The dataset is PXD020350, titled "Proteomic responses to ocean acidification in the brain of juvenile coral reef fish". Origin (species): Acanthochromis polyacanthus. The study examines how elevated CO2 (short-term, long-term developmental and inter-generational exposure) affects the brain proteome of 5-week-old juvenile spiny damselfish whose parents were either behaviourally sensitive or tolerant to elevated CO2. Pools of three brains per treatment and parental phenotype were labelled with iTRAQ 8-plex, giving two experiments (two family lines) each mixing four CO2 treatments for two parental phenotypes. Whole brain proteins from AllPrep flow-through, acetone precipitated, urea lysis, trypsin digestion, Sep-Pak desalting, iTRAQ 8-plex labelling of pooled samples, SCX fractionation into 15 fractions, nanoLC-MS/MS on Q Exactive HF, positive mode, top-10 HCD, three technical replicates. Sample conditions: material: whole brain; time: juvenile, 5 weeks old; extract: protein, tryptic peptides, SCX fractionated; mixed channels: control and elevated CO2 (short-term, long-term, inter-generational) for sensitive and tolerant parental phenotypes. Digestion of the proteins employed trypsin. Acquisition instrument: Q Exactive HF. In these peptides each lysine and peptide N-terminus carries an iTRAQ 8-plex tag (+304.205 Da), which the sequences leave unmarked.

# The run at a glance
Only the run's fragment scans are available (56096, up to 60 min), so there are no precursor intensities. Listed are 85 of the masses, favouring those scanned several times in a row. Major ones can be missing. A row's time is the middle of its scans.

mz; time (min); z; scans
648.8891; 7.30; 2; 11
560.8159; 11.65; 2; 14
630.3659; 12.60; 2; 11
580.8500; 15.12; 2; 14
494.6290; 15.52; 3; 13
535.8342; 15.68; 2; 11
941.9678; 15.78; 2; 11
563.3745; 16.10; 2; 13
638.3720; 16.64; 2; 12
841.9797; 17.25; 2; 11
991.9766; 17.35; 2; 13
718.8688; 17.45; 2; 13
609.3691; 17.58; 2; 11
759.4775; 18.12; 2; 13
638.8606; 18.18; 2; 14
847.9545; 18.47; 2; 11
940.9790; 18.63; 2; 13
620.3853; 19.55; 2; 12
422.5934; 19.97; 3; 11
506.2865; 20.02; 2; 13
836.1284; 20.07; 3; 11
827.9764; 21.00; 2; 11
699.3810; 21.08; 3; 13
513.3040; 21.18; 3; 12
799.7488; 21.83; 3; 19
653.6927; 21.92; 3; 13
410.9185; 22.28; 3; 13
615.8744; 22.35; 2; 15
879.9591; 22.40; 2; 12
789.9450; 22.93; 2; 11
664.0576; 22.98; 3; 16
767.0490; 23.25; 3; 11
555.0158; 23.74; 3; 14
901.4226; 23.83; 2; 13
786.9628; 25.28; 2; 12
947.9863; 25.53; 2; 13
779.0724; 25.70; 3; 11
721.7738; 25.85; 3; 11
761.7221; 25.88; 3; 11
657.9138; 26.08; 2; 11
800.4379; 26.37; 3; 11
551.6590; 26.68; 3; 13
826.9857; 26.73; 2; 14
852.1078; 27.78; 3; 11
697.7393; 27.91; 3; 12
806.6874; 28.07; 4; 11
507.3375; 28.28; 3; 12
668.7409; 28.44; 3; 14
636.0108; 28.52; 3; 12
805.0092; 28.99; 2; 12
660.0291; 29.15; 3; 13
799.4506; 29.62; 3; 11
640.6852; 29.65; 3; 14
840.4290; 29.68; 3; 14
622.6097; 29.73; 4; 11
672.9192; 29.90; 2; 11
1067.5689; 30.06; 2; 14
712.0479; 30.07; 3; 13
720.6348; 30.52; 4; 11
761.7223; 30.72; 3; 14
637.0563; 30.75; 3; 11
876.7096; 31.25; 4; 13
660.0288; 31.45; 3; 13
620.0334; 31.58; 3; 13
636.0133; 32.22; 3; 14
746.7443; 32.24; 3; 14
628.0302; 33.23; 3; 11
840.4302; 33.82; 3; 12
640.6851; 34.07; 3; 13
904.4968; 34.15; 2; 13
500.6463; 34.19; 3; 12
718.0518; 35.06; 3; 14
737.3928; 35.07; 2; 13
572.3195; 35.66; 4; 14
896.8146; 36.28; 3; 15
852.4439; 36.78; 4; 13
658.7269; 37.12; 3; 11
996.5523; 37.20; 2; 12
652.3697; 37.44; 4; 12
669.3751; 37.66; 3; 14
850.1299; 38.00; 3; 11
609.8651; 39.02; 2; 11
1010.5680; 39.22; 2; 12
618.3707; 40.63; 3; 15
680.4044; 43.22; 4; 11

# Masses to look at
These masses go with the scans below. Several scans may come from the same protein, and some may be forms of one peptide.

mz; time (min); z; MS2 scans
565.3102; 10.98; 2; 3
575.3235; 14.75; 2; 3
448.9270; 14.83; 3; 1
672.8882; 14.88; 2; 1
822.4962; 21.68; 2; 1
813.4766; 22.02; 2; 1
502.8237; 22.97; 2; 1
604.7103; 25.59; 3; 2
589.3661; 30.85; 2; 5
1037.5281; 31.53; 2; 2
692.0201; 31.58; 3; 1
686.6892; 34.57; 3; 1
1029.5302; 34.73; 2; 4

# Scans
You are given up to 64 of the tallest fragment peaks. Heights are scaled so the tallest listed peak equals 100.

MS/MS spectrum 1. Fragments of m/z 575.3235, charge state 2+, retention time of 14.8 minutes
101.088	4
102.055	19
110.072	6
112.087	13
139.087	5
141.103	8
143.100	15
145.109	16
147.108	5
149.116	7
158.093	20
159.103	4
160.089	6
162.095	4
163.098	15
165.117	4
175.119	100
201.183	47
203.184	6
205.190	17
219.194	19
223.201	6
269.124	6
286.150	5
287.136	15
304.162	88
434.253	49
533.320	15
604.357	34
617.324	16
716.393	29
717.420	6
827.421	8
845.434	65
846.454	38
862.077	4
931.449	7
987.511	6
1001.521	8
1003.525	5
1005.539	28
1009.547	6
ID: EVALEER (95%)
From: ATPase inhibitor, mitochondrial (A0A3Q1FBX7)
Labelled peaks: 175.119 is y1, 304.162 is y2, 434.253 is b1, 604.357 is b3, 716.393 is y6, 158.093 is y1-NH3, 102.055 is immonium E, 617.324 is y5, 533.320 is b2, 287.136 is y2-NH3, 112.087 is immonium R-NH3, 286.150 is y2-H2O

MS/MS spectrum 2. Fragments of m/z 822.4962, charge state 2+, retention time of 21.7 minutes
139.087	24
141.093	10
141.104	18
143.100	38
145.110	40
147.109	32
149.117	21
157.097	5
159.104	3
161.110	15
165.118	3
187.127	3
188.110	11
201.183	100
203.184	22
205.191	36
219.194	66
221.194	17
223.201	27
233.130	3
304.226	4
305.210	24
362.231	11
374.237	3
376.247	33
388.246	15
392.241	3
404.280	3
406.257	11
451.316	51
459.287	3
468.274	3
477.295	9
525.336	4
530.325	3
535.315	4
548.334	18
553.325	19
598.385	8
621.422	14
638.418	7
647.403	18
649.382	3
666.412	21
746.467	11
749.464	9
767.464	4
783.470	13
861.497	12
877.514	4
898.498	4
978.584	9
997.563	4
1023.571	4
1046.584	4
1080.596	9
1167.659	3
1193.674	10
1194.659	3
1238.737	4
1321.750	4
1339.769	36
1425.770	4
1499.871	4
ID: TFITQQGIK (99%)
From: Adaptor related protein complex 2 subunit mu 1a (A0A3Q1F1H4)
Labelled peaks: 451.316 is y1, 305.210 is cleaved tag, 666.412 is b3, 553.325 is b2, 621.422 is y3, 406.257 is b1, 1193.674 is b8, 1080.596 is b7, 978.584 is y6, 638.418 is a3, 535.315 is b2-H2O, 1238.737 is y8, 767.464 is b4, 877.514 is b5-H2O, 1023.571 is b6, 525.336 is a2
Another precursor seems to contribute: ATAVVDGQFK, charge 2, m/z 822.48; its peaks: 477.295 is b2, 548.334 is b3, 598.385 is y2, 647.403 is b4, 746.467 is b5, 861.497 is b6, 997.563 is y6, 1167.659 is y8

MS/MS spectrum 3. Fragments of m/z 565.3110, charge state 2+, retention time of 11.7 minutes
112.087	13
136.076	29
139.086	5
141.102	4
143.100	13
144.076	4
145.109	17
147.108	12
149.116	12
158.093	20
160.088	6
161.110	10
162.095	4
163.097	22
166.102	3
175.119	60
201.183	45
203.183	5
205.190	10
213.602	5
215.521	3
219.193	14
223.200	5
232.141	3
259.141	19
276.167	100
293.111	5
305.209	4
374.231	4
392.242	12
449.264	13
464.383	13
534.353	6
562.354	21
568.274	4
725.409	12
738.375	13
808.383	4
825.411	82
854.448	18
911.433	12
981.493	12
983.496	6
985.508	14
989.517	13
ID: SGIYETR (99%)
From: Adaptor related protein complex 2 subunit mu 1a (A0A3Q1F1H4)
Labelled peaks: 276.167 is y2, 175.119 is y1, 136.076 is immonium Y, 562.354 is b3, 158.093 is y1-NH3, 259.141 is y2-NH3, 854.448 is b5, 738.375 is y6, 449.264 is b2, 112.087 is immonium R-NH3, 392.242 is b1, 725.409 is b4, 534.353 is a3, 293.111 is int. YE, 568.274 is y4, 305.209 is cleaved tag

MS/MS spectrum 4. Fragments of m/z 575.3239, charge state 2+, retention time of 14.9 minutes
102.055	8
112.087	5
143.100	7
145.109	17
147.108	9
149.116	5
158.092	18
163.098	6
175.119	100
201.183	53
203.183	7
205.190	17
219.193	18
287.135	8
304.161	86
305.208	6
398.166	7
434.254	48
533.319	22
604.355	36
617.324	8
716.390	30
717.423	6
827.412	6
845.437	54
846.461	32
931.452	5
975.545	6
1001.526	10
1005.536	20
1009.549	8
Same precursor as scan 1 and at about the same time. Shared peaks include scan 1's b1, b2, b3, y1, y2, y5 and y6.
ID: EVALEER (98%)
From: ATPase inhibitor, mitochondrial (A0A3Q1FBX7)
Labelled peaks: 175.119 is y1, 304.161 is y2, 434.254 is b1, 604.355 is b3, 716.390 is y6, 533.319 is b2, 158.092 is y1-NH3, 102.055 is immonium E, 617.324 is y5, 287.135 is y2-NH3, 975.545 is b6, 112.087 is immonium R-NH3

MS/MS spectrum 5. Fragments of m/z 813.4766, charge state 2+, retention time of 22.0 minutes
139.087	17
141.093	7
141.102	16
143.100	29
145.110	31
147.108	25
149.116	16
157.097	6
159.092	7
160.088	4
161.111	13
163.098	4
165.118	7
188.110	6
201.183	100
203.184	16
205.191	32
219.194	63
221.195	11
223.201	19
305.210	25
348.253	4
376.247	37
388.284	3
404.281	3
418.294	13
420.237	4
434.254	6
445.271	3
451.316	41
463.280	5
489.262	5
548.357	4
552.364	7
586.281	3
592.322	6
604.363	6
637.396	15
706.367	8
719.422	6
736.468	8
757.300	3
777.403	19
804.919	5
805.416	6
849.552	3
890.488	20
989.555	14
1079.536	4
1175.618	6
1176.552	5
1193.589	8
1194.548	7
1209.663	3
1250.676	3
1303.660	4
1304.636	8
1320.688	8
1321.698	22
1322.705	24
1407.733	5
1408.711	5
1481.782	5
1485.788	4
ID: ASENAIVWK (99%)
From: Adaptor related protein complex 2 subunit mu 1a (A0A3Q1F1H4)
Labelled peaks: 451.316 is y1, 376.247 is b1, 305.210 is cleaved tag, 890.488 is b6, 777.403 is b5, 637.396 is y2, 989.555 is b7, 736.468 is y3, 706.367 is b4, 159.092 is immonium W, 592.322 is b3, 463.280 is b2, 348.253 is a1, 445.271 is b2-H2O, 849.552 is y4

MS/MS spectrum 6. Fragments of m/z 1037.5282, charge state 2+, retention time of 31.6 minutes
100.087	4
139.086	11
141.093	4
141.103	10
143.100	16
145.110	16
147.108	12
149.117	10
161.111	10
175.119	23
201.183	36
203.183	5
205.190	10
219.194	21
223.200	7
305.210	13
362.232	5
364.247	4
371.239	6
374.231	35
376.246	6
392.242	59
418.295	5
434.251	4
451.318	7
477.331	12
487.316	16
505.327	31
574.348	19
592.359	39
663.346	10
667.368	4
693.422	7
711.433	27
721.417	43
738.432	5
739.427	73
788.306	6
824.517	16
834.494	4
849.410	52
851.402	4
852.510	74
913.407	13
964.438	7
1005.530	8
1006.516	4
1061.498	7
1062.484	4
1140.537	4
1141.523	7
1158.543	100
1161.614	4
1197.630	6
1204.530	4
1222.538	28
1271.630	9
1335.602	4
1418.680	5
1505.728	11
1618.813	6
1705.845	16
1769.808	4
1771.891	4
ID: SISFIPPDGEYELM(+15.99)R (99%)
From: Adaptor related protein complex 2 subunit mu 1a (A0A3Q1F1H4)
Labelled peaks: 1158.543 is y10-CH4SO, 852.510 is b5, 739.427 is b4, 392.242 is b1, 849.410 is y7-CH4SO, 721.417 is b4-H2O, 592.359 is b3, 505.327 is b2, 1222.538 is y10, 711.433 is a4, 175.119 is y1, 574.348 is b3-H2O, 824.517 is a5, 487.316 is b2-H2O, 913.407 is y7, 305.210 is cleaved tag, 477.331 is a2, 1505.728 is y13-CH4SO, 663.346 is y5-CH4SO, 1271.630 is y11-CH4SO, 1005.530 is precursor-CH4SO 2+, 964.438 is y8-CH4SO, 371.239 is y3-CH4SO, 1618.813 is y14-CH4SO, 834.494 is b5-H2O, 364.247 is a1, 1204.530 is y10-H2O

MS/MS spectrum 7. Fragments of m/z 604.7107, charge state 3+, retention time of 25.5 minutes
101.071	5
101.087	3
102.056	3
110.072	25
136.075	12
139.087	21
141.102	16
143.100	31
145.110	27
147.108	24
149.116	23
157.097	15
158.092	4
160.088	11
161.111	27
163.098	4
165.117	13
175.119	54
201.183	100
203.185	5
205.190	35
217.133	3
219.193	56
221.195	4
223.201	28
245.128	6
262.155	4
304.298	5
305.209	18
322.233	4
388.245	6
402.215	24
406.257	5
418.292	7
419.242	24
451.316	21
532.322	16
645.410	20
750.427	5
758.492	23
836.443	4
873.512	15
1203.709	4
ID: TTKDIILPFR (99%)
From: Adaptor related protein complex 2 subunit mu 1a (A0A3Q1F1H4)
Labelled peaks: 175.119 is y1, 419.242 is y3, 402.215 is y3-NH3, 758.492 is y6, 645.410 is y5, 532.322 is y4, 873.512 is y7, 406.257 is b1, 158.092 is y1-NH3

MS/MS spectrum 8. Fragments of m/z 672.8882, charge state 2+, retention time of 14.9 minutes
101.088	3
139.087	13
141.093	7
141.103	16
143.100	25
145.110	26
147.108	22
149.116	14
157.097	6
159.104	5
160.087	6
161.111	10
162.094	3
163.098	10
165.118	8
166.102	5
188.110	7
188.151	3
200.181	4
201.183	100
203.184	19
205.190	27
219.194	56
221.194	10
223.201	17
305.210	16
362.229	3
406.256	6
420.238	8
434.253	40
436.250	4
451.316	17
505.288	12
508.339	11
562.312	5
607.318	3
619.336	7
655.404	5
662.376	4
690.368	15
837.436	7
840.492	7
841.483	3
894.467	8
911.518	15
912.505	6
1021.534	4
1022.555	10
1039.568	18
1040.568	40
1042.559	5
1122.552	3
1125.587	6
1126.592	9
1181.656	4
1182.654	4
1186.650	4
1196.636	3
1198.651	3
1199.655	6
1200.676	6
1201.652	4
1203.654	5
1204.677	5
ID: EAGGAFGK (99%)
From: ATPase inhibitor, mitochondrial (A0A3Q1FBX7)
Labelled peaks: 434.253 is b1, 451.316 is y1, 305.210 is cleaved tag, 690.368 is b5, 911.518 is y7, 505.288 is b2, 508.339 is y2, 894.467 is b7, 840.492 is y6, 619.336 is b4, 837.436 is b6, 406.256 is a1, 655.404 is y3, 562.312 is b3, 662.376 is a5

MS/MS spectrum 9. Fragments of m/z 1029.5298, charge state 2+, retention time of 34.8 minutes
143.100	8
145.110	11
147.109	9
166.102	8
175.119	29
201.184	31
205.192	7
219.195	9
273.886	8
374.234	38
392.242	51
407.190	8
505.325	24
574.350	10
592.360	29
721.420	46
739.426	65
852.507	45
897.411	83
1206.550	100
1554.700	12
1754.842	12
Compared with scan 6, this peptide measures about 16.00 Da lighter. Shared peaks include that scan's b1, b2, b3, b4, b5 and y1. Moved by the same mass: scan 6's y7 to 897.411, y10 to 1206.550.
ID: SISFIPPDGEYELMR (99%)
From: Adaptor related protein complex 2 subunit mu 1a (A0A3Q1F1H4)
Labelled peaks: 1206.550 is y10, 897.411 is y7, 739.426 is b4, 392.242 is b1, 721.420 is b4-H2O, 852.507 is b5, 175.119 is y1, 592.360 is b3, 505.325 is b2, 574.350 is b3-H2O

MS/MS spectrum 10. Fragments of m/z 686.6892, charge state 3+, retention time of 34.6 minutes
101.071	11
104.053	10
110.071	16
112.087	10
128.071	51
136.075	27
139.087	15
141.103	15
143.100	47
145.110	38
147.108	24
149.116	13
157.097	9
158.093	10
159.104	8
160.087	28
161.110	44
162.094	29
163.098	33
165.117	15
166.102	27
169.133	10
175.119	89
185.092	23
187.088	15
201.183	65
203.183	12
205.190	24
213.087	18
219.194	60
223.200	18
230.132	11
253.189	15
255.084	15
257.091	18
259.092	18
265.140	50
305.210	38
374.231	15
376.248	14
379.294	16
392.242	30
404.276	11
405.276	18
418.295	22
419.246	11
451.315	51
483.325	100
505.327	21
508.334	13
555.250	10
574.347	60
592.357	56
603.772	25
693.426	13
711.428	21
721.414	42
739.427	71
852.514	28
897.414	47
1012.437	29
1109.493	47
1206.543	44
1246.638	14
Same neutral mass as scan 9, in a different charge state and at about the same time. The peaks in common include that scan's b1, b2, b3, b4, b5, y1, y7 and y10.
ID: SISFIPPDGEYELMR (99%)
From: Adaptor related protein complex 2 subunit mu 1a (A0A3Q1F1H4)
Labelled peaks: 175.119 is y1, 739.427 is b4, 574.347 is b3-H2O, 592.357 is b3, 897.414 is y7, 1109.493 is y9, 1206.543 is y10, 721.414 is b4-H2O, 305.210 is cleaved tag, 392.242 is b1, 1012.437 is y8, 852.514 is b5, 136.075 is immonium Y, 603.772 is y10 2+, 505.327 is b2, 711.428 is a4, 419.246 is y3, 112.087 is immonium R-NH3, 104.053 is immonium M, 555.250 is y9 2+, 158.093 is y1-NH3

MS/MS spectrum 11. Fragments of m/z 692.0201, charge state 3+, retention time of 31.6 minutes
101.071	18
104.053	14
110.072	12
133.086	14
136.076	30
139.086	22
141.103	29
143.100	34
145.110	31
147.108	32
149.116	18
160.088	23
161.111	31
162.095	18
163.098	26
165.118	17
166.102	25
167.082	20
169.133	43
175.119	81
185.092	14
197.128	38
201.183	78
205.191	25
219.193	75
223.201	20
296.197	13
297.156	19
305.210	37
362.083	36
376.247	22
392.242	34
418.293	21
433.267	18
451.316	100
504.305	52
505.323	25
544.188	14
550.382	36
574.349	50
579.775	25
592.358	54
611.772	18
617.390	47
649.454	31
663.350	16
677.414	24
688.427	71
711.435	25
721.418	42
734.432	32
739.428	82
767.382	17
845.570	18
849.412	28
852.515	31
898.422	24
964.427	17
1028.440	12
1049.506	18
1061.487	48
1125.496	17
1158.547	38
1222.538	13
Same neutral mass as scan 6, at another charge and at about the same time. Recurring here: that scan's b1, b2, b3, b4, b5, y1 and y10.
ID: SISFIPPDGEYELM(+15.99)R (99%)
From: Adaptor related protein complex 2 subunit mu 1a (A0A3Q1F1H4)
Labelled peaks: 739.428 is b4, 175.119 is y1, 592.358 is b3, 574.349 is b3-H2O, 1061.487 is y9-CH4SO, 721.418 is b4-H2O, 1158.547 is y10-CH4SO, 305.210 is cleaved tag, 392.242 is b1, 852.515 is b5, 136.076 is immonium Y, 849.412 is y7-CH4SO, 579.775 is y10-CH4SO 2+, 711.435 is a4, 505.323 is b2, 611.772 is y10 2+, 1125.496 is y9, 104.053 is immonium M, 1222.538 is y10, 1028.440 is y8

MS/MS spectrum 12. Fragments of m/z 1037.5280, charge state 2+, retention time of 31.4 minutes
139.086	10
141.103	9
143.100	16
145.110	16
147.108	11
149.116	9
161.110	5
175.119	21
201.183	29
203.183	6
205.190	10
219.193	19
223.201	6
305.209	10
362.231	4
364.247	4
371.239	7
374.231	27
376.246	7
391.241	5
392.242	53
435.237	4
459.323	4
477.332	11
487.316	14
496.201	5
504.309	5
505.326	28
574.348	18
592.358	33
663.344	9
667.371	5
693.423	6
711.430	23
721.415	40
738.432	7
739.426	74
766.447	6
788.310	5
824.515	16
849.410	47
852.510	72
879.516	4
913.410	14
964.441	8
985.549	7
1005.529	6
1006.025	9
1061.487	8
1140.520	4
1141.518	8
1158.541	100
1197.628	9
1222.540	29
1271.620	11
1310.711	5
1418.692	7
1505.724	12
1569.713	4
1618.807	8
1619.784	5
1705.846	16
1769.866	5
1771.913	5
The same precursor as scan 6 and at about the same time. Recurring here: that scan's b1, b2, b3, b4, b5, y1, y7 and y10.
ID: SISFIPPDGEYELM(+15.99)R (99%)
From: Adaptor related protein complex 2 subunit mu 1a (A0A3Q1F1H4)
Labelled peaks: 1158.541 is y10-CH4SO, 739.426 is b4, 852.510 is b5, 392.242 is b1, 849.410 is y7-CH4SO, 721.415 is b4-H2O, 592.358 is b3, 1222.540 is y10, 505.326 is b2, 711.430 is a4, 175.119 is y1, 574.348 is b3-H2O, 824.515 is a5, 913.410 is y7, 487.316 is b2-H2O, 1505.724 is y13-CH4SO, 1271.620 is y11-CH4SO, 477.332 is a2, 305.209 is cleaved tag, 1006.025 is precursor-CH4SO 2+ M+1, 663.344 is y5-CH4SO, 1061.487 is y9-CH4SO, 1618.807 is y14-CH4SO, 371.239 is y3-CH4SO, 1418.692 is y12-CH4SO, 1005.529 is precursor-CH4SO 2+, 496.201 is int. PPDGE, 435.237 is y3, 1569.713 is y13, 364.247 is a1

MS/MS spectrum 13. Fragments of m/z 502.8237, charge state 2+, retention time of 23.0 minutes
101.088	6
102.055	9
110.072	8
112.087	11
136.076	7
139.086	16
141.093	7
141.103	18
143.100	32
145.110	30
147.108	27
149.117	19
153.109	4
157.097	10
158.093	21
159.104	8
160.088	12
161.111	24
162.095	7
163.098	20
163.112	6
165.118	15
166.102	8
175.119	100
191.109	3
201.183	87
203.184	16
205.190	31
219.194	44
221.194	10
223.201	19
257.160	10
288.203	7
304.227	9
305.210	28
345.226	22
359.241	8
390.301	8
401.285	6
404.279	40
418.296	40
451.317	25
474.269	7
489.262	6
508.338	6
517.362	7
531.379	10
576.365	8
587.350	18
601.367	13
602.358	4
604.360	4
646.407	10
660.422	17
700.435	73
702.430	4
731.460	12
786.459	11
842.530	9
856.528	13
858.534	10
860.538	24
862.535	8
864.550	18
ID: unassigned

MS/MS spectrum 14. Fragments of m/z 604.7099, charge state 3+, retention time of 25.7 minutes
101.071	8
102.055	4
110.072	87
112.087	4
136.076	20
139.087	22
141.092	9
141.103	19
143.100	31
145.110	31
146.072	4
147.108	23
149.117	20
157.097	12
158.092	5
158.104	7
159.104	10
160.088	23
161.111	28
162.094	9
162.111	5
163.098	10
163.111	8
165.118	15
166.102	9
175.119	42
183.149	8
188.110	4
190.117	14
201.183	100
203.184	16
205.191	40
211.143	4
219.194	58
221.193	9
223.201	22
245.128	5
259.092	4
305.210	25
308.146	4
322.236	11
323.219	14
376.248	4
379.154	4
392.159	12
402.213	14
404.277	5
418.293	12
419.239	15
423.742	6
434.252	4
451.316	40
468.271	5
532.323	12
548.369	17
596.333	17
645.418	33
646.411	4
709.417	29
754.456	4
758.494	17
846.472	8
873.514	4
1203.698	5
The same precursor as scan 7 and at about the same time. Recurring here: scan 7's y1, y3, y4, y5, y6 and y7.
ID: TTKDIILPFR (90%)
From: Adaptor related protein complex 2 subunit mu 1a (A0A3Q1F1H4)
Labelled peaks: 175.119 is y1, 645.418 is y5, 305.210 is cleaved tag, 758.494 is y6, 419.239 is y3, 402.213 is y3-NH3, 532.323 is y4, 158.092 is y1-NH3, 873.514 is y7, 112.087 is immonium R-NH3

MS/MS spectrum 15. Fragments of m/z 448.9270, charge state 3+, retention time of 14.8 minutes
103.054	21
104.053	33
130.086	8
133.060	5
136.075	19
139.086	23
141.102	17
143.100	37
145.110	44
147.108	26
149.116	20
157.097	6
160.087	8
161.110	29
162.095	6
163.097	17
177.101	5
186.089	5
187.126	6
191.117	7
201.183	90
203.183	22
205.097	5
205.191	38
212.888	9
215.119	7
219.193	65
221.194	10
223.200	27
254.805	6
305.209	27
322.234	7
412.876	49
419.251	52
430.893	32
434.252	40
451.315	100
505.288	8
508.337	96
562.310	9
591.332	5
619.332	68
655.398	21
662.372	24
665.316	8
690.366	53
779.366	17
The same neutral mass as scan 8, in a different charge state and at about the same time. The peaks in common include that scan's b1, b2, b3, b4, b5, y1, y2 and y3.
ID: EAGGAFGK (99%)
From: ATPase inhibitor, mitochondrial (A0A3Q1FBX7)
Labelled peaks: 451.315 is y1, 508.337 is y2, 619.332 is b4, 690.366 is b5, 434.252 is b1, 305.209 is cleaved tag, 662.372 is a5, 655.398 is y3, 562.310 is b3, 505.288 is b2, 591.332 is a4

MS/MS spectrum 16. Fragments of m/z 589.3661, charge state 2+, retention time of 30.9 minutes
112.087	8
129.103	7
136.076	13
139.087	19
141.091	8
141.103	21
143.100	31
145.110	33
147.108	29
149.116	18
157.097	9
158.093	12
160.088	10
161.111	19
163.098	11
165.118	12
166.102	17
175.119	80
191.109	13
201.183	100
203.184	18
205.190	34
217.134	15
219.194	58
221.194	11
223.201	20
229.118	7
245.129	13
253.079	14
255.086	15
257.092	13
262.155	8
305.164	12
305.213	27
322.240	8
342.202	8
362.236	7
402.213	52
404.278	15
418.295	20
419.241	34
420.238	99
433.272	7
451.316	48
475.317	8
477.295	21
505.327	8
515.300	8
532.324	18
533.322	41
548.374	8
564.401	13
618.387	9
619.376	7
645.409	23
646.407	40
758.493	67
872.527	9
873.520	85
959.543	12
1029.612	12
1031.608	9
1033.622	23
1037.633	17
Compared with scan 14, this peptide measures about 634.39 Da lighter. The peaks in common include that scan's y1, y3, y4, y5 and y6.
ID: DIILPFR (99%)
From: Adaptor related protein complex 2 subunit mu 1a (A0A3Q1F1H4)
Labelled peaks: 420.238 is b1, 175.119 is y1, 758.493 is y6, 402.213 is y3-NH3, 533.322 is b2, 646.407 is b3, 419.241 is y3, 305.213 is cleaved tag, 645.409 is y5, 532.324 is y4, 305.164 is y2-NH3, 158.093 is y1-NH3, 515.300 is y4-NH3, 505.327 is a2, 112.087 is immonium R-NH3

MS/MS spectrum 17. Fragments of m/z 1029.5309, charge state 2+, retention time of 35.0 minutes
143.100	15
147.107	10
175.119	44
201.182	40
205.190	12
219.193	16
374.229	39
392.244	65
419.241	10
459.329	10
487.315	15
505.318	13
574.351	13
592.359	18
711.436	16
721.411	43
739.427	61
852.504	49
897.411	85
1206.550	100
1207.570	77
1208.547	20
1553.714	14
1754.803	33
Same neutral mass as scan 10, at another charge and at about the same time. Shared peaks include scan 10's b1, b3, b4, b5, y1, y3, y7 and y10.
ID: SISFIPPDGEYELMR (99%)
From: Adaptor related protein complex 2 subunit mu 1a (A0A3Q1F1H4)
Labelled peaks: 1206.550 is y10, 897.411 is y7, 392.244 is b1, 739.427 is b4, 852.504 is b5, 175.119 is y1, 721.411 is b4-H2O, 592.359 is b3, 711.436 is a4, 487.315 is b2-H2O, 1553.714 is y13, 574.351 is b3-H2O, 419.241 is y3

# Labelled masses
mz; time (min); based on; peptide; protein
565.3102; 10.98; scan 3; SGIYETR; Adaptor related protein complex 2 subunit mu 1a (A0A3Q1F1H4)
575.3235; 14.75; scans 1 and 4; EVALEER; ATPase inhibitor, mitochondrial (A0A3Q1FBX7)
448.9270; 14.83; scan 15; EAGGAFGK; ATPase inhibitor, mitochondrial (A0A3Q1FBX7)
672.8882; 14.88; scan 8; EAGGAFGK; ATPase inhibitor, mitochondrial (A0A3Q1FBX7)
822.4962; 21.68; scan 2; TFITQQGIK; Adaptor related protein complex 2 subunit mu 1a (A0A3Q1F1H4)
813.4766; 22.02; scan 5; ASENAIVWK; Adaptor related protein complex 2 subunit mu 1a (A0A3Q1F1H4)
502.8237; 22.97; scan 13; unknown; -
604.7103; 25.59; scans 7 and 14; TTKDIILPFR; Adaptor related protein complex 2 subunit mu 1a (A0A3Q1F1H4)
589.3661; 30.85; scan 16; DIILPFR; Adaptor related protein complex 2 subunit mu 1a (A0A3Q1F1H4)
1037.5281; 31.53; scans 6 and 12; SISFIPPDGEYELM(+15.99)R; Adaptor related protein complex 2 subunit mu 1a (A0A3Q1F1H4)
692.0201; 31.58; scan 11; SISFIPPDGEYELM(+15.99)R; Adaptor related protein complex 2 subunit mu 1a (A0A3Q1F1H4)
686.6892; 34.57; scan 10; SISFIPPDGEYELMR; Adaptor related protein complex 2 subunit mu 1a (A0A3Q1F1H4)
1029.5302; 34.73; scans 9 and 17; SISFIPPDGEYELMR; Adaptor related protein complex 2 subunit mu 1a (A0A3Q1F1H4)

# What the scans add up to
- Scans 1, 4, 8 and 15: 2 peptides of ATPase inhibitor, mitochondrial (A0A3Q1FBX7). These scans cover residues 44-51 and 53-59 of its 108 residues.
- Scans 2, 3, 5, 6, 7, 9, 10, 11, 12, 14, 16 and 17: 6 peptides of Adaptor related protein complex 2 subunit mu 1a (A0A3Q1F1H4). These scans cover residues 131-139, 269-283, 286-295, 353-361 and 435-441 of its 442 residues.